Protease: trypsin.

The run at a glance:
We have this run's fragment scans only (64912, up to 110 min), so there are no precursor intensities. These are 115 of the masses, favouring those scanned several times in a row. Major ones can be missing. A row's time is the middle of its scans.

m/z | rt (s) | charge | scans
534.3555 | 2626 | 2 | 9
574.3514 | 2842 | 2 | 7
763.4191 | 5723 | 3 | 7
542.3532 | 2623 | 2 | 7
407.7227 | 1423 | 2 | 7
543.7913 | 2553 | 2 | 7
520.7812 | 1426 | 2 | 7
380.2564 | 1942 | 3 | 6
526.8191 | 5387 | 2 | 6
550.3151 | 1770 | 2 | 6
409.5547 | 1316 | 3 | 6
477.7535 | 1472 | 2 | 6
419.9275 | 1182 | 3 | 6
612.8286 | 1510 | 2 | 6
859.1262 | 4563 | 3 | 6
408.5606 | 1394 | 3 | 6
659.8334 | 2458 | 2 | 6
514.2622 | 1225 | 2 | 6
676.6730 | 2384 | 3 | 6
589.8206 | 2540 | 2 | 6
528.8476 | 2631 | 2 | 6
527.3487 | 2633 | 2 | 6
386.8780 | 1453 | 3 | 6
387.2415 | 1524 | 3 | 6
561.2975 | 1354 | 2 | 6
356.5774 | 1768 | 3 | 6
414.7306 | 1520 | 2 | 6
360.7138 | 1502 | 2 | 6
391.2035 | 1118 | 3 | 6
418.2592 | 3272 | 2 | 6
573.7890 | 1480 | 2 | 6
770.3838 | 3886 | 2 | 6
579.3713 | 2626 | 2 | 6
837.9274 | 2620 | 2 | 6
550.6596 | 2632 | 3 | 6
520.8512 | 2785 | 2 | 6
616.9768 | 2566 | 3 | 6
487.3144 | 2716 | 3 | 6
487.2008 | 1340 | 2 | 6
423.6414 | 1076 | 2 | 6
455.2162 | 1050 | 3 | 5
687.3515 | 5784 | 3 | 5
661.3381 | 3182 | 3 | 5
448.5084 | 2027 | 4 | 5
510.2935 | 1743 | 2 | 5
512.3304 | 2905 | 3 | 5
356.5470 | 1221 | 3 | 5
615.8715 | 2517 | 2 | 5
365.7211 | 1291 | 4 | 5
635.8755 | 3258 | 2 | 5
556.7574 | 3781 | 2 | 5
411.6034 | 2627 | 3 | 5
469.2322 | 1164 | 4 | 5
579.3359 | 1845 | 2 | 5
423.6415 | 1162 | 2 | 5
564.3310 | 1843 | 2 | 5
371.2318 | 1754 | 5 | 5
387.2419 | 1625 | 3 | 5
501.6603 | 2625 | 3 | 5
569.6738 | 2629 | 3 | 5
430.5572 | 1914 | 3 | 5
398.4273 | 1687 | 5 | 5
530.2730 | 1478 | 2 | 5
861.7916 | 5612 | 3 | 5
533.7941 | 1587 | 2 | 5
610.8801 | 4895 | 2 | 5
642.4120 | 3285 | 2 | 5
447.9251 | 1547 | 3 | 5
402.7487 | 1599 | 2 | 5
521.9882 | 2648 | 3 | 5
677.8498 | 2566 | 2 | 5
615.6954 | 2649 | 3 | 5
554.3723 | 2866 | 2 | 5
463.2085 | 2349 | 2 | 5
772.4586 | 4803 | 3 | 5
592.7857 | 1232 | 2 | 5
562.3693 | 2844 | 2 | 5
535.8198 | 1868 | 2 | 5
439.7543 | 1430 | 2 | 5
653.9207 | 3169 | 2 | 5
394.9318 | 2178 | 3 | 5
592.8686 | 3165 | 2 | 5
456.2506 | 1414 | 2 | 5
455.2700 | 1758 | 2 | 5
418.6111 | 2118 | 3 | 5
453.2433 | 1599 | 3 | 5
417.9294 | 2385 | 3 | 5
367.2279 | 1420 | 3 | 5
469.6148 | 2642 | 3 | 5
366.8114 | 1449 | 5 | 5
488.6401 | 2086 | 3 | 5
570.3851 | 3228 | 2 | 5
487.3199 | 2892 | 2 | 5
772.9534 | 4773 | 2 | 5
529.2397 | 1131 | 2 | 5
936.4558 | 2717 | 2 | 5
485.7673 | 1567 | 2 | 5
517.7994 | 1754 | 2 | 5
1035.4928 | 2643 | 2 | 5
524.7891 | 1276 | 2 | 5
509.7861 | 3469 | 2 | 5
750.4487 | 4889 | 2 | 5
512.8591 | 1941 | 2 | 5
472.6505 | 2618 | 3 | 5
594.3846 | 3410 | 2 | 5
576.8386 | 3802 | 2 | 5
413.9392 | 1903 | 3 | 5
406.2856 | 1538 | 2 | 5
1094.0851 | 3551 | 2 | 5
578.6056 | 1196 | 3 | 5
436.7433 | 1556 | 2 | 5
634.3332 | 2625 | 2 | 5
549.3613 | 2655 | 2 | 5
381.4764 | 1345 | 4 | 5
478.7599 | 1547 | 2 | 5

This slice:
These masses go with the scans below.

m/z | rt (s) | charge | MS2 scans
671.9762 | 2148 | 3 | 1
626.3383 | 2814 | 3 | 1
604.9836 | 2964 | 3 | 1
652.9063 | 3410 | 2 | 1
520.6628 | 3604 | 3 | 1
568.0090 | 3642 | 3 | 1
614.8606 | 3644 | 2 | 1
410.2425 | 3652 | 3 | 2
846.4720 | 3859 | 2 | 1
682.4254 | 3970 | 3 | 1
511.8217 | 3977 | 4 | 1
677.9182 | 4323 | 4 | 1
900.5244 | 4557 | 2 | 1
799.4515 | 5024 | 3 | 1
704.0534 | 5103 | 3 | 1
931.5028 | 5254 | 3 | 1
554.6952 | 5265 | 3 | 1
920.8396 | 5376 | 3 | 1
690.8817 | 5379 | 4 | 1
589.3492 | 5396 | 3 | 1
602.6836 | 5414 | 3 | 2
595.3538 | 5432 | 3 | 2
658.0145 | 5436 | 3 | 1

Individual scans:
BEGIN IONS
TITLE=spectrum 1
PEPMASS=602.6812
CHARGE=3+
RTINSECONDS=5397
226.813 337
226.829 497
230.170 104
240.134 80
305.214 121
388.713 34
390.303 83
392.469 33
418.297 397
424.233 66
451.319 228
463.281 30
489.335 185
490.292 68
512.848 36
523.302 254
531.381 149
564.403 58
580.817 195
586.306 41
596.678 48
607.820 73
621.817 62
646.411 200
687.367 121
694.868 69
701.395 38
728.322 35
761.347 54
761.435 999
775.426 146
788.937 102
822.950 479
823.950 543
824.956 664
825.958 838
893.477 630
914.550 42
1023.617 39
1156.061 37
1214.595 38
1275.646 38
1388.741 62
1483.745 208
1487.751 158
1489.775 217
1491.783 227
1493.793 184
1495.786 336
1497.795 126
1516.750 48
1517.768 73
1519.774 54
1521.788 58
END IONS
Annotated peaks: no assignments
Leading candidate: no confident match

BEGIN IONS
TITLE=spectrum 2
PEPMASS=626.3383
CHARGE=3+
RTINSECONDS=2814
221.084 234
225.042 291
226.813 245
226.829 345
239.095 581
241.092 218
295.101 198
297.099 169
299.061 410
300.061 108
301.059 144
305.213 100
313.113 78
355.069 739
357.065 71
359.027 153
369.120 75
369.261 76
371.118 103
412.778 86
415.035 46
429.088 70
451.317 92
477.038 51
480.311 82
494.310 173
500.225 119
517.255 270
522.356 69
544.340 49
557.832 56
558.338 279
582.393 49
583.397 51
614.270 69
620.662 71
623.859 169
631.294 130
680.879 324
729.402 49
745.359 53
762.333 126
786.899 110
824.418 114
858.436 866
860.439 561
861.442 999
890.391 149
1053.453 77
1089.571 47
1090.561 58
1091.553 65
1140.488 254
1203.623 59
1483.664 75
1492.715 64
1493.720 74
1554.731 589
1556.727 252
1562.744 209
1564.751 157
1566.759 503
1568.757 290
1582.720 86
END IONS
Annotated peaks:
305.213  whole tag
369.261  b1^2
412.778  b2^2
494.310  b3^2
500.225  y4-NH3
517.255  y4
558.338  b4^2
614.270  y5-NH3
620.662  prec-NH3^3
623.859  b5^2
631.294  y5
680.879  b6^2
729.402  b7^2
762.333  y6
890.391  y7
1053.453  y8
1140.488  y9
Leading candidate: [TMTpro]-K[TMTpro]SYQMNPMNR
Probability: 99%

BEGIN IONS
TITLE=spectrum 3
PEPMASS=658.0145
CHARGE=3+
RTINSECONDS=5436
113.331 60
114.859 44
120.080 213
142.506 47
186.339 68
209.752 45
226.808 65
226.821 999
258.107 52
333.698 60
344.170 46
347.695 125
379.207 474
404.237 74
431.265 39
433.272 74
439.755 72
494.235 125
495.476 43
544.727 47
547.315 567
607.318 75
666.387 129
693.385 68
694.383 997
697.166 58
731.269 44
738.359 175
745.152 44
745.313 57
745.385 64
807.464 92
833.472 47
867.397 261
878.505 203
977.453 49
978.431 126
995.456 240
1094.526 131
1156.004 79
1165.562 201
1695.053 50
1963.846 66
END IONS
Annotated peaks:
120.080  F immonium
258.107  internal QE
379.207  y3
431.265  internal FIAV
433.272  b2
494.235  y4
547.315  b3
607.318  y5
666.387  a4
694.383  b4
738.359  y6
807.464  b5
867.397  y7
878.505  b6
977.453  y8-H2O
978.431  y8-NH3
995.456  y8
1094.526  y9
1165.562  y10
Leading candidate: [TMTpro]-GANFIAVQEMLDGFR
Probability: 75%
Other contenders: something else (confidence 25%)

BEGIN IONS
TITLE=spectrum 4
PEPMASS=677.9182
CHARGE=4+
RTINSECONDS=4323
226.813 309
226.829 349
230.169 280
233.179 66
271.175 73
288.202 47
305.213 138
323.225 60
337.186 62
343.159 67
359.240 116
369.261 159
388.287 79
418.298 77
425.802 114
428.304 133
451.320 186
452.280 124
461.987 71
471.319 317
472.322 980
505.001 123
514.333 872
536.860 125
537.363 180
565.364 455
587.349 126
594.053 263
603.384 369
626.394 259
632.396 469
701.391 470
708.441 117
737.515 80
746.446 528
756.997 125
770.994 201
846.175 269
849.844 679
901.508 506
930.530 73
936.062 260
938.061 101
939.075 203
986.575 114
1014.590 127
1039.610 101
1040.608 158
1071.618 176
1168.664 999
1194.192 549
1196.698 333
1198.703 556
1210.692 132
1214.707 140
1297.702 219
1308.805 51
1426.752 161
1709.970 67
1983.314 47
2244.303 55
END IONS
Annotated peaks:
271.175  y2-NH3
288.202  y2
305.213  whole tag
343.159  internal IND
359.240  y3
369.261  b1^2
425.802  b2^2
428.304  b3^3
471.319  b4^3
472.322  y4
514.333  b5^3
587.349  y5
603.384  b8^3
632.396  b9^3
701.391  y6
737.515  b1
746.446  b12^3
770.994  b5^2
901.508  y8
986.575  y15^2
1014.590  y9
1071.618  y10
1168.664  y11
1297.702  y12
1426.752  y13
Leading candidate: [TMTpro]-K[TMTpro]LK[TMTpro]EEPGLSINDLALR
Probability: 99%

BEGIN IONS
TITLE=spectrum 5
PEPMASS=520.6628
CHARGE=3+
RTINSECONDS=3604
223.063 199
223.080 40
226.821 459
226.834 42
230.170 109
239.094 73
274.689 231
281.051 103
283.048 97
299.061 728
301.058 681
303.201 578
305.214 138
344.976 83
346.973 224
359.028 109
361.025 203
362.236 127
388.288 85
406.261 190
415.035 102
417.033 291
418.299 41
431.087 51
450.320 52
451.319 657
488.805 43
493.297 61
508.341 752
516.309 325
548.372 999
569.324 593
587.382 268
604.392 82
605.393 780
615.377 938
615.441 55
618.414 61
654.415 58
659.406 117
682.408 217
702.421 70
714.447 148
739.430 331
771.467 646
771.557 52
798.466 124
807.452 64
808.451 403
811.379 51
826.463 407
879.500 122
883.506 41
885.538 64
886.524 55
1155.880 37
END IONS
Annotated peaks:
274.689  y2^2
305.214  whole tag
362.236  b1
451.319  y1
516.309  b3
548.372  y2
587.382  a4
615.377  b4
659.406  y3-NH3
714.447  b5
771.467  b6
Leading candidate: [TMTpro]-GPGVVGLQPK[TMTpro]
Probability: 99%

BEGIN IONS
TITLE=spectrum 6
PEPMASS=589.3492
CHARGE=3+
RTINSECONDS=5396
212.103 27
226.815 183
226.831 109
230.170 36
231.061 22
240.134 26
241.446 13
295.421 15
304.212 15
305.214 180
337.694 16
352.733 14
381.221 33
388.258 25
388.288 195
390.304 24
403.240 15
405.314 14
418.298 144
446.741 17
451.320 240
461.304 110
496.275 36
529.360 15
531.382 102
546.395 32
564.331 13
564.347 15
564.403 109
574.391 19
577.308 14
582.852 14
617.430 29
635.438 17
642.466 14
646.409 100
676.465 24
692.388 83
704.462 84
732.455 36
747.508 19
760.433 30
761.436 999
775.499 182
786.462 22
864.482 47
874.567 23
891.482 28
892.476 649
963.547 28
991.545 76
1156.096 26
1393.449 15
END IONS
Annotated peaks:
212.103  internal AS[Dehydrated]A
231.061  internal DD
240.134  internal VAS[Dehydrated]
305.214  whole tag
352.733  y4^2
388.258  y5^2
390.304  a1
418.298  b1
451.320  y1
531.382  b2
546.395  y2-H2O
564.403  y2
617.430  y3-H2O
635.438  y3
646.409  b3
704.462  y4
761.436  b4
775.499  y5
864.482  a5
874.567  y6
892.476  b5
963.547  a6
991.545  b6
Leading candidate: [TMTpro]-LIDDMVAS[Dehydrated]ALK[TMTpro]
Probability: 90%

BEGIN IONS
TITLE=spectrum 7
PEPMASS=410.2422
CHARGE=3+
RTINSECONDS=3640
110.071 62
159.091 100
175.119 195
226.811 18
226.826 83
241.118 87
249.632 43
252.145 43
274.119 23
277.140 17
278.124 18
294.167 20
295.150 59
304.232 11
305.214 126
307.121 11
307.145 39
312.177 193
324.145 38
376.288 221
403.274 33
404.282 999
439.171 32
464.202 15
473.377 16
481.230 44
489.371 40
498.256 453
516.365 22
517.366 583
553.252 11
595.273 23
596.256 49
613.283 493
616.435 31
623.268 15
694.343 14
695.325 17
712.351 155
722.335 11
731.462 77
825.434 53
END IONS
Annotated peaks:
110.071  H immonium
159.091  W immonium
175.119  y1
241.118  y3-NH3^2
249.632  y3^2
294.167  y2-H2O
295.150  y2-NH3
305.214  whole tag
307.145  y4^2
312.177  y2
324.145  internal WH
376.288  a1
404.282  b1
439.171  internal DWH
481.230  y3-NH3
489.371  a2
498.256  y3
517.366  b2
595.273  y4-H2O
596.256  y4-NH3
613.283  y4
616.435  b3
694.343  y5-H2O
695.325  y5-NH3
712.351  y5
731.462  b4
825.434  y6
Leading candidate: [TMTpro]-VLVDWHR
Probability: 99%

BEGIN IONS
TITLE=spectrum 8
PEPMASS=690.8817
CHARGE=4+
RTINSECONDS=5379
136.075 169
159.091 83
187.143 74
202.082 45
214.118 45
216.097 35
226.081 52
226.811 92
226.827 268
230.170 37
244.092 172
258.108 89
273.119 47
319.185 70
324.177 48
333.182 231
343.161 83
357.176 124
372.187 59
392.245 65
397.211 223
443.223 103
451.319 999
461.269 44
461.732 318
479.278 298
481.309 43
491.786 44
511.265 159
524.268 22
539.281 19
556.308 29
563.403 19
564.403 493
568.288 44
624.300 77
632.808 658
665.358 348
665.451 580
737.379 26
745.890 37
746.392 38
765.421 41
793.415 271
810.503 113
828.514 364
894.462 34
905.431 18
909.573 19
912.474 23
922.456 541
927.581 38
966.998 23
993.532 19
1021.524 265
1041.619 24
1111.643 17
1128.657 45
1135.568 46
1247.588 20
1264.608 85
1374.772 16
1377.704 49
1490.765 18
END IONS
Annotated peaks:
136.075  Y immonium
159.091  W immonium
202.082  internal SN
214.118  internal VN
216.097  internal NE-CO
226.081  internal NE-H2O
244.092  internal NE
258.108  internal QE
273.119  internal ASN
343.161  internal EVN
357.176  internal QEV
372.187  internal ASNV
392.245  b1
451.319  y1
461.269  b2-H2O
479.278  b2
564.403  y2
665.358  b3
665.451  y3
765.421  a4
793.415  b4
810.503  y4-H2O
828.514  y4
894.462  a5
905.431  b5-NH3
909.573  y5-H2O
922.456  b5
927.581  y5
993.532  a6
1021.524  b6
1041.619  y6
1128.657  y7
1135.568  b7
1247.588  b8-NH3
1264.608  b8
1377.704  b9
1490.765  b10
Leading candidate: [TMTpro]-SSWQEVNELIAASNVYTIK[TMTpro]
Probability: 99%

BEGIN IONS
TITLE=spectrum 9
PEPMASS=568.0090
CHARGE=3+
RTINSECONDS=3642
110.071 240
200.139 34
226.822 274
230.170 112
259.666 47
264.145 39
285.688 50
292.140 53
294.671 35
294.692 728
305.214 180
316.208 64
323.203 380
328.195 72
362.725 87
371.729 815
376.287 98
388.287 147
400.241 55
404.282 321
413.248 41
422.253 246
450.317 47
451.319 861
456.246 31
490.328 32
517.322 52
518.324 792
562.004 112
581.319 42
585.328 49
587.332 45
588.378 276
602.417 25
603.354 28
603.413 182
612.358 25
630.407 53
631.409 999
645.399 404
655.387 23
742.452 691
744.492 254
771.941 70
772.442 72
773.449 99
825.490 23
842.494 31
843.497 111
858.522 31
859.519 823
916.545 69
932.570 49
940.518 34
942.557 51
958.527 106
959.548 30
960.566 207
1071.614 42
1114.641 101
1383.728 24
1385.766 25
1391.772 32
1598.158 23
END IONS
Annotated peaks:
110.071  H immonium
292.140  internal PGH
294.692  y2^2
305.214  whole tag
323.203  y3^2
371.729  y4^2
376.287  a1
404.282  b1
413.248  y5-H2O^2
422.253  y5^2
451.319  y1
456.246  internal NLLD
490.328  a2
518.324  b2
562.004  prec-H2O^3
588.378  y2
603.413  a3
631.409  b3
645.399  y3
742.452  y4
744.492  b4
825.490  y5-H2O
842.494  b5-NH3
843.497  y5
859.519  b5
932.570  a6
940.518  y6-H2O
942.557  b6-H2O
958.527  y6
960.566  b6
1071.614  y7
1114.641  b8
Leading candidate: [TMTpro]-VNLLDTPGHK[TMTpro]
Probability: 99%

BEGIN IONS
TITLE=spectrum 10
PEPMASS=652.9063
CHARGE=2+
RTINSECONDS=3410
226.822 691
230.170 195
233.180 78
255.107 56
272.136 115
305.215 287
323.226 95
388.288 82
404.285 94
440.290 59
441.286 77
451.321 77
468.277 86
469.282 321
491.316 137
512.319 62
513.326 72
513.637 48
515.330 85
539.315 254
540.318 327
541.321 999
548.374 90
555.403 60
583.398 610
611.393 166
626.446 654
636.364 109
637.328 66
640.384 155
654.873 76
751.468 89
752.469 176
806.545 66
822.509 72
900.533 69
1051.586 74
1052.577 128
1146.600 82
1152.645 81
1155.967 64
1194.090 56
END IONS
Annotated peaks: no assignments
Leading candidate: no peptide assigned

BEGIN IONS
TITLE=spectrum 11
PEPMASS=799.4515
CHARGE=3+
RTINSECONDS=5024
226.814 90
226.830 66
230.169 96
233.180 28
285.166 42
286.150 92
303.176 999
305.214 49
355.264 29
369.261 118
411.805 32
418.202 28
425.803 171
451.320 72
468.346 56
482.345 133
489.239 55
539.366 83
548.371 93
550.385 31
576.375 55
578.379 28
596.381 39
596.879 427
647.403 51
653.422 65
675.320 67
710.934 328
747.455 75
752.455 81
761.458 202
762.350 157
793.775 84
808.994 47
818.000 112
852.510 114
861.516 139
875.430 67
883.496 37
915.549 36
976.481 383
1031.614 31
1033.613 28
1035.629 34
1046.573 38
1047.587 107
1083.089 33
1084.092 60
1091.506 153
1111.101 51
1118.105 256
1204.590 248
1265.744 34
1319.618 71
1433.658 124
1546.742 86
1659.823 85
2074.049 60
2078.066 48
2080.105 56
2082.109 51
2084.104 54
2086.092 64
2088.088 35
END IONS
Annotated peaks:
285.166  y2-H2O
286.150  y2-NH3
303.176  y2
305.214  whole tag
369.261  b1^2
418.202  y3
425.803  b2^2
482.345  b3^2
489.239  y4
539.366  b4^2
596.879  b5^2
653.422  b6^2
675.320  y5
710.934  b7^2
752.455  b8-H2O^2
761.458  b8^2
762.350  y6
793.775  prec-NH3^3
808.994  b9-H2O^2
818.000  b9^2
852.510  b10-H2O^2
861.516  b10^2
875.430  y7
976.481  y8
1047.587  b13^2
1091.506  y9
1204.590  y10
1319.618  y11
1433.658  y12
1546.742  y13
1659.823  y14
Leading candidate: [TMTpro]-K[TMTpro]LLNDLDTLSWADQR
Probability: 99%

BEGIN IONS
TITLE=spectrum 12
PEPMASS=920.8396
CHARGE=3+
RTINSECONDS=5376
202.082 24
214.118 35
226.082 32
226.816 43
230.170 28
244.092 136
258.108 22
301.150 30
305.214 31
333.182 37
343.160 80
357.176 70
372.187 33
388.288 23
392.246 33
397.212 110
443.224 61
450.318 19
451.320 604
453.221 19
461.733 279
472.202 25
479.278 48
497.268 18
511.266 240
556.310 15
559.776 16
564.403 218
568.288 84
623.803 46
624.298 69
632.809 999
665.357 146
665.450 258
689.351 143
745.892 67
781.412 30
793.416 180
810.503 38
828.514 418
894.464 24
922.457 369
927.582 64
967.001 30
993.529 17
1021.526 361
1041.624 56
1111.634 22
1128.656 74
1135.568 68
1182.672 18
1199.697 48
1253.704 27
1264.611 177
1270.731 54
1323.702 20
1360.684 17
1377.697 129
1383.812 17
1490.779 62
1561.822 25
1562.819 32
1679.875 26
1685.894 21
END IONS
Same neutral mass as scan 8, in a different charge state and at about the same time. Shared peaks include that scan's b10, y1, y2, y3, y4, y5, y6 and y7.
Annotated peaks:
202.082  internal SN
214.118  internal VN
226.082  internal NE-H2O
244.092  internal NE
258.108  internal QE
301.150  internal SNV
305.214  whole tag
343.160  internal EVN
357.176  internal QEV
372.187  internal ASNV
392.246  b1
451.320  y1
472.202  internal EVNE
479.278  b2
564.403  y2
665.357  b3
665.450  y3
793.416  b4
810.503  y4-H2O
828.514  y4
894.464  a5
922.457  b5
927.582  y5
993.529  a6
1021.526  b6
1041.624  y6
1111.634  y7-NH3
1128.656  y7
1135.568  b7
1182.672  y8-NH3
1199.697  y8
1253.704  y9-NH3
1264.611  b8
1270.731  y9
1377.697  b9
1383.812  y10
1490.779  b10
1561.822  b11
1562.819  b11 iso1
Leading candidate: [TMTpro]-SSWQEVNELIAASNVYTIK[TMTpro]
Probability: 99%

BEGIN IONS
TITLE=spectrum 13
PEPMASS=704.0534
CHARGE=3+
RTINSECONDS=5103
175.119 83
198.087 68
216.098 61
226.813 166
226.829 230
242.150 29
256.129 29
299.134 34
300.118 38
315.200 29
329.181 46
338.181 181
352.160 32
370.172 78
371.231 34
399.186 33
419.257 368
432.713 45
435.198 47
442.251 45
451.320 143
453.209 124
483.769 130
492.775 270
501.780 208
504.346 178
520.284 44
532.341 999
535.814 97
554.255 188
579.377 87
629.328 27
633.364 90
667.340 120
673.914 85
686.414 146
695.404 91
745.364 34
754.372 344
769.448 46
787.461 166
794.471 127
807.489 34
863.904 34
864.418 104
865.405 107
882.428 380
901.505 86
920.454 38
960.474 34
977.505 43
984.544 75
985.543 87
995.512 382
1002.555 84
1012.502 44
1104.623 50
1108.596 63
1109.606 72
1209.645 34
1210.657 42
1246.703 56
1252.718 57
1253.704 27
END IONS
Annotated peaks:
175.119  y1
198.087  internal TN-H2O
216.098  internal TN
242.150  internal LQ
256.129  internal PGT
329.181  internal NTL
338.181  y2
370.172  internal PGTN
419.257  b1
432.713  y7-H2O^2
504.346  a2
532.341  b2
554.255  y4
667.340  y5
686.414  b4
754.372  y6
769.448  b5-H2O
787.461  b5
864.418  y7-H2O
865.405  y7-NH3
882.428  y7
901.505  b6
977.505  y8-H2O
984.544  b7-H2O
985.543  b7-H2O iso1
995.512  y8
1002.555  b7
1108.596  y9
1109.606  y9 iso1
1209.645  y10
1210.657  y10 iso1
Leading candidate: [TMTpro]-NIPGTNTLLQSLSEYR
Probability: 99%

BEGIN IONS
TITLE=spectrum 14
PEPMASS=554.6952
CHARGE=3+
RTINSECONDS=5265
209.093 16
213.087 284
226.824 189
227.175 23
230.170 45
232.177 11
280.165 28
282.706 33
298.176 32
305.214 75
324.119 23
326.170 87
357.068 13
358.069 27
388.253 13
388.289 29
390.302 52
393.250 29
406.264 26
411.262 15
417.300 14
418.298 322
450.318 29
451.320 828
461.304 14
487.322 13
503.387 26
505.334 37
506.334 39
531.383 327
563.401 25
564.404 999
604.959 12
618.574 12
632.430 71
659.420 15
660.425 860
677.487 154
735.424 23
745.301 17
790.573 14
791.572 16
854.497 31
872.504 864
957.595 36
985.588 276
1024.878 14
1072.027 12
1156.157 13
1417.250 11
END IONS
Annotated peaks:
213.087  internal PD
227.175  internal LI
282.706  y2^2
305.214  whole tag
326.170  internal PDL
390.302  a1
418.298  b1
451.320  y1
503.387  a2
531.383  b2
564.404  y2
632.430  a3
660.425  b3
677.487  y3
790.573  y4
854.497  b5-H2O
872.504  b5
957.595  a6
985.588  b6
Leading candidate: [TMTpro]-LLEPDLILK[TMTpro]
Probability: 99%

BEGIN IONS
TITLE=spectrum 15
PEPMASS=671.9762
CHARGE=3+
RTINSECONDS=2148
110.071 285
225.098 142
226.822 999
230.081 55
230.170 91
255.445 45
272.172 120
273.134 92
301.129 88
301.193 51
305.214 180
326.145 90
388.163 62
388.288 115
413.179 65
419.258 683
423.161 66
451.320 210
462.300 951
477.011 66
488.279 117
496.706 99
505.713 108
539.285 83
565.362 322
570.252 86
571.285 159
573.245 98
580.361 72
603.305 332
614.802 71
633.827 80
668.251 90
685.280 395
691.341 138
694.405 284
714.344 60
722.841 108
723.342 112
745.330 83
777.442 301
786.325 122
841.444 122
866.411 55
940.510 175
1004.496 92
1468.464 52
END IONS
Annotated peaks:
110.071  H immonium
305.214  whole tag
326.145  internal TSH
388.163  internal SHY
419.258  b1
451.320  y1
496.706  b6-H2O^2
505.713  b6^2
539.285  y6-CH4SO^2
565.362  y2
570.252  b2
571.285  y6^2
614.802  y7^2
668.251  b3-NH3
685.280  b3
694.405  y3
722.841  y9^2
723.342  y9^2 iso1
777.442  y4-CH4SO
786.325  b4
841.444  y4
940.510  y5-CH4SO
1004.496  y5
Leading candidate: [TMTpro]-NC[Trioxidation]DTSHYM[Oxidation]ENK[TMTpro]
Probability: 90%

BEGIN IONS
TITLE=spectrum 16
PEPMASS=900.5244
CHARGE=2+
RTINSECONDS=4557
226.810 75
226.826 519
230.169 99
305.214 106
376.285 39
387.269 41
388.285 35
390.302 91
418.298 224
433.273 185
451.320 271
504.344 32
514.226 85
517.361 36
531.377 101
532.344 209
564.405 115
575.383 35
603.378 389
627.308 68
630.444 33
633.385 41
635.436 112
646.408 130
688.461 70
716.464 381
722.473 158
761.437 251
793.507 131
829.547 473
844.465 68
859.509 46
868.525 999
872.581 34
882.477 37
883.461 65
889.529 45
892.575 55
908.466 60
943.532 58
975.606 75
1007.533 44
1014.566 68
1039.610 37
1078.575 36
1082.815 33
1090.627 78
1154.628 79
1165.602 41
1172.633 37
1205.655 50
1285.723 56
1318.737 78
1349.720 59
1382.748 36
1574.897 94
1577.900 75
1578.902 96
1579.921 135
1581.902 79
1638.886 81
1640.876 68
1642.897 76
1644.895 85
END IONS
Against scan 6, the neutral mass is about 34.01 Da heavier. Shared peaks include scan 6's b1, b2, b3, b4, y1, y2 and y3.
Annotated peaks:
305.214  whole tag
390.302  a1
418.298  b1
451.320  y1
531.377  b2
564.405  y2
635.436  y3
646.408  b3
722.473  y4
761.437  b4
793.507  y5
844.465  b5-CH4SO
868.525  prec-CH4SO^2
892.575  y6
908.466  b5
975.606  y7-CH4SO
1007.533  b6
1039.610  y7
1078.575  b7
1154.628  y8
1165.602  b8
1285.723  b10-CH4SO
1349.720  b10
1382.748  y10
Leading candidate: [TMTpro]-LIDDM[Oxidation]VASALK[TMTpro]
Probability: 99%

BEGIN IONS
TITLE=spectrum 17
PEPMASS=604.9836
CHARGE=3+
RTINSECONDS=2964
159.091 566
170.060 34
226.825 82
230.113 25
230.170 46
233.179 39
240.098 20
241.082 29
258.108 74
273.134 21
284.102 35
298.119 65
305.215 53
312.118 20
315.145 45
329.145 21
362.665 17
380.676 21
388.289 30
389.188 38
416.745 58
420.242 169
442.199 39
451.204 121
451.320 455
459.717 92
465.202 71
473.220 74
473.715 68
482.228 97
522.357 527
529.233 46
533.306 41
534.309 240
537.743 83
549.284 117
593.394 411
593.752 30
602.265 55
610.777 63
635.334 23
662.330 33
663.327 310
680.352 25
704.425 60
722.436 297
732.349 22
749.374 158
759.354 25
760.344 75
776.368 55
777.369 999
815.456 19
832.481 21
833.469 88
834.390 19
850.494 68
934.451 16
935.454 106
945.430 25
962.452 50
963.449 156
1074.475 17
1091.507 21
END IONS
Annotated peaks:
159.091  W immonium
230.113  internal QE-CO
240.098  internal QE-H2O
258.108  internal QE
305.215  whole tag
315.145  internal WQ
329.145  internal QEA
416.745  y5-H2O^2
420.242  b1
451.320  y1
522.357  y2
549.284  b2
593.394  y3
635.334  a3
663.327  b3
704.425  y4-H2O
722.436  y4
749.374  a4
759.354  b4-H2O
760.344  b4-NH3
777.369  b4
832.481  y5-H2O
833.469  y5-NH3
850.494  y5
935.454  a5
945.430  b5-H2O
963.449  b5
1074.475  b6-NH3
1091.507  b6
Leading candidate: [TMTpro]-DENNWQEAAK[TMTpro]
Probability: 99%

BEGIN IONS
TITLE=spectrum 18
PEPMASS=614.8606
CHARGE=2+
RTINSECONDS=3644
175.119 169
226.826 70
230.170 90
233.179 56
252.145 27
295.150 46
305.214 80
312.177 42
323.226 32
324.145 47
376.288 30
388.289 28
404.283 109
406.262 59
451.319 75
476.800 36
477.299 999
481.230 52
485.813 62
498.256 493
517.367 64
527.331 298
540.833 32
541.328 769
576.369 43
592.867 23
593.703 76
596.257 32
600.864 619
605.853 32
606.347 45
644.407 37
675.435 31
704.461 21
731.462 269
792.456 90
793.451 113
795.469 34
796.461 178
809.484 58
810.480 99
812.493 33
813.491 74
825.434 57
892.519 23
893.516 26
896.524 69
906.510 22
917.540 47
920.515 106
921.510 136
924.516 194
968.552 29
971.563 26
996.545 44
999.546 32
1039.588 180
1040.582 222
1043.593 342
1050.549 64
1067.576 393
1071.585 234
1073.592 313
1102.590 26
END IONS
The same neutral mass as scan 7, at another charge and at about the same time. Shared peaks include that scan's b1, b2, b4, y1, y2, y3 and y6.
Annotated peaks:
175.119  y1
295.150  y2-NH3
305.214  whole tag
312.177  y2
376.288  a1
404.283  b1
481.230  y3-NH3
498.256  y3
517.367  b2
596.257  y4-NH3
605.853  prec-H2O^2
606.347  prec-NH3^2
731.462  b4
825.434  y6
917.540  b5
Leading candidate: [TMTpro]-VLVDWHR
Probability: 95%

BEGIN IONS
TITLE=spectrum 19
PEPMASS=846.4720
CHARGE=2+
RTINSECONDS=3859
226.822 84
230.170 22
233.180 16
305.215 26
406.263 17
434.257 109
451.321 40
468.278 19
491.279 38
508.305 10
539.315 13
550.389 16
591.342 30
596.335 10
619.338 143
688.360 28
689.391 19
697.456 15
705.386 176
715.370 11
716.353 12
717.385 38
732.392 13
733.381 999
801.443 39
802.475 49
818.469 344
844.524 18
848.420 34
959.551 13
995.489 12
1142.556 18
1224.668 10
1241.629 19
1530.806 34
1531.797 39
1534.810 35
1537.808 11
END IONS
Annotated peaks:
305.215  whole tag
451.321  y1
468.278  b1
539.315  b2
550.389  y2
596.335  b3
697.456  y3
844.524  y4
848.420  b5
959.551  y5
995.489  b6
1142.556  b7
1224.668  y8
1241.629  b8
Leading candidate: [TMTpro]-YAGHDFFVK[TMTpro]
Probability: 99%

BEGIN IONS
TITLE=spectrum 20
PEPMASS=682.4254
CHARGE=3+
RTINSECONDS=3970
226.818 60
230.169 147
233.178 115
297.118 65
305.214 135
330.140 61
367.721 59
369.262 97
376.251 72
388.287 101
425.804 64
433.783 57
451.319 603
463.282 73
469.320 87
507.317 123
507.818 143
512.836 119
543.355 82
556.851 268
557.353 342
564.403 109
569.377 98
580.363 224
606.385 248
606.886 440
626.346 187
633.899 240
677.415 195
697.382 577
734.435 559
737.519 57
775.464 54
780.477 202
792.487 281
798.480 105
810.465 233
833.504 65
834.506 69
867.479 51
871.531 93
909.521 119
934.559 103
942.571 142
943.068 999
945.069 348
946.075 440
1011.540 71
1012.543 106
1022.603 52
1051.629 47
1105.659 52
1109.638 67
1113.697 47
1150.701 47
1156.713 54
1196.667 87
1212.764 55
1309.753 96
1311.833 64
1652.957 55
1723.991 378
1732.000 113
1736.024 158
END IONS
Annotated peaks:
305.214  whole tag
367.721  y4^2
369.262  b1^2
433.783  b2^2
451.319  y1
507.317  b3^2
507.818  b3^2 iso1
556.851  b4^2
557.353  b4^2 iso1
580.363  y2
606.385  b5^2
606.886  b5^2 iso1
734.435  y4
737.519  b1
833.504  y5
834.506  y5 iso1
Leading candidate: [TMTpro]-K[TMTpro]EFVVVPGEK[TMTpro] picked at isotope +1
Probability: 99%

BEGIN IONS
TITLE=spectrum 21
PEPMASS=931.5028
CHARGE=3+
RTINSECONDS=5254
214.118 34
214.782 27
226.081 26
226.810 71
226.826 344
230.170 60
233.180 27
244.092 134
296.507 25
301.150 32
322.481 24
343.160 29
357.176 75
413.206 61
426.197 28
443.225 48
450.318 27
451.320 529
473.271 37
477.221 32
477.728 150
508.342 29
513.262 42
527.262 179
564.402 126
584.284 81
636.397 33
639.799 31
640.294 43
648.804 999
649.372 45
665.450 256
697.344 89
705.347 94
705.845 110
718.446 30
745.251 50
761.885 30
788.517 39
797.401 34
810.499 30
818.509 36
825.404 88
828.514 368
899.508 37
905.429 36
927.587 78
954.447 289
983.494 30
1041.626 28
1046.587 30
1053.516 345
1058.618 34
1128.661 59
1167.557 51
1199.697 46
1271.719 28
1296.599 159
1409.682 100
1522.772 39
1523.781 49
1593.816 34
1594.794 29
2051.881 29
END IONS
Relative to scan 8, the neutral mass is about 31.99 Da heavier. The peaks in common include scan 8's y1, y2, y3, y4, y5, y6 and y7. Moved by the same mass: that scan's b3 to 697.344, b4 to 825.404, b5 to 954.447, b6 to 1053.516, b7 to 1167.557.
Annotated peaks:
214.118  internal VN
226.081  internal NE-H2O
244.092  internal NE
301.150  internal SNV
343.160  internal EVN
357.176  internal QEV
451.320  y1
564.402  y2
665.450  y3
697.344  b3
810.499  y4-H2O
825.404  b4
828.514  y4
927.587  y5
954.447  b5
1041.626  y6
1053.516  b6
1128.661  y7
1167.557  b7
1199.697  y8
1296.599  b8
1409.682  b9
1522.772  b10
1523.781  b10 iso1
1593.816  b11
Leading candidate: [TMTpro]-SSW[Dioxidation]QEVNELIAASNVYTIK[TMTpro]
Probability: 85%
Other contenders: something else (confidence 15%)

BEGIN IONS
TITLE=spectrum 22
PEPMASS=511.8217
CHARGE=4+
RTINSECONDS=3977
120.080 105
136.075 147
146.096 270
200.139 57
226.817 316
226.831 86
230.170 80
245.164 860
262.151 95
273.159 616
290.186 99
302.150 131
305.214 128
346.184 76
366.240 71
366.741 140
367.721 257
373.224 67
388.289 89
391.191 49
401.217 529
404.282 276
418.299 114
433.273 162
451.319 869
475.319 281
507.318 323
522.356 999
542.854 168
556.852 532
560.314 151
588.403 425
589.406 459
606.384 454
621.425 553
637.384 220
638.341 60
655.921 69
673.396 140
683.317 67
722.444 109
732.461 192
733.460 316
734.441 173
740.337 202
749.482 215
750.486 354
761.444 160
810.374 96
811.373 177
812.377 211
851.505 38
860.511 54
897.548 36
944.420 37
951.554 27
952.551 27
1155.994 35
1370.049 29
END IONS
Annotated peaks:
120.080  F immonium
305.214  whole tag
367.721  y4^2
451.319  y1
507.318  b3^2
556.852  b4^2
606.384  b5^2
637.384  y3
655.921  b6^2
734.441  y4
Leading candidate: [TMTpro]-K[TMTpro]EFVVVPGEK[TMTpro]
Probability: 80%
Other contenders: something else (confidence 20%)
Looks chimeric with: [TMTpro]-IAGGSAVITLGGGR (3+), giving y4 346.184, y6 560.314, y7 673.396, b6 761.444, b7 860.511

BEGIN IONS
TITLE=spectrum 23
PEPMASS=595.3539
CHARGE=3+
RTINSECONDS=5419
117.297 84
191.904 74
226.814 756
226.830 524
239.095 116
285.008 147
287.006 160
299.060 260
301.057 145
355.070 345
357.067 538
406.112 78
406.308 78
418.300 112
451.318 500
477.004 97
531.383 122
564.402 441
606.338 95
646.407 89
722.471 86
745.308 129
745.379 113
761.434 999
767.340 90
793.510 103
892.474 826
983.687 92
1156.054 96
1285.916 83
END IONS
Compared with scan 16, the neutral mass is about 15.99 Da lighter. Recurring here: that scan's b1, b2, b3, b4, y1, y2, y4 and y5. Moved by the same mass: scan 16's b5 to 892.474.
Annotated peaks:
418.300  b1
451.318  y1
531.383  b2
564.402  y2
646.407  b3
722.471  y4
761.434  b4
793.510  y5
892.474  b5
Leading candidate: [TMTpro]-LIDDMVASALK[TMTpro]
Probability: 99%

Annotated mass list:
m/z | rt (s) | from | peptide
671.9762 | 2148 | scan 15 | [TMTpro]-NC[Trioxidation]DTSHYM[Oxidation]ENK[TMTpro]
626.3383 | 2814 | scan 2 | [TMTpro]-K[TMTpro]SYQMNPMNR
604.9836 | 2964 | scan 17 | [TMTpro]-DENNWQEAAK[TMTpro]
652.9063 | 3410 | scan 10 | unknown
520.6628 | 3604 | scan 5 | [TMTpro]-GPGVVGLQPK[TMTpro]
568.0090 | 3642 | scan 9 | [TMTpro]-VNLLDTPGHK[TMTpro]
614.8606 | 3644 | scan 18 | [TMTpro]-VLVDWHR
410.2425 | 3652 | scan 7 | [TMTpro]-VLVDWHR
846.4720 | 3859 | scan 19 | [TMTpro]-YAGHDFFVK[TMTpro]
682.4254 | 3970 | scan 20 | [TMTpro]-K[TMTpro]EFVVVPGEK[TMTpro] picked at isotope +1
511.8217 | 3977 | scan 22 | [TMTpro]-K[TMTpro]EFVVVPGEK[TMTpro] (uncertain)
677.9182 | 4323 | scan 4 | [TMTpro]-K[TMTpro]LK[TMTpro]EEPGLSINDLALR
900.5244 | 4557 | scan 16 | [TMTpro]-LIDDM[Oxidation]VASALK[TMTpro]
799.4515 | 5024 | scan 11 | [TMTpro]-K[TMTpro]LLNDLDTLSWADQR
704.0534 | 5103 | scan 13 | [TMTpro]-NIPGTNTLLQSLSEYR
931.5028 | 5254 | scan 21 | [TMTpro]-SSW[Dioxidation]QEVNELIAASNVYTIK[TMTpro]
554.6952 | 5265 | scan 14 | [TMTpro]-LLEPDLILK[TMTpro]
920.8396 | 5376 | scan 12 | [TMTpro]-SSWQEVNELIAASNVYTIK[TMTpro]
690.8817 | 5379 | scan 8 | [TMTpro]-SSWQEVNELIAASNVYTIK[TMTpro]
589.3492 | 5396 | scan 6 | [TMTpro]-LIDDMVAS[Dehydrated]ALK[TMTpro]
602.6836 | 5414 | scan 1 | unknown
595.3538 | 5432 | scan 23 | [TMTpro]-LIDDMVASALK[TMTpro]
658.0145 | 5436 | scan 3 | [TMTpro]-GANFIAVQEMLDGFR (uncertain)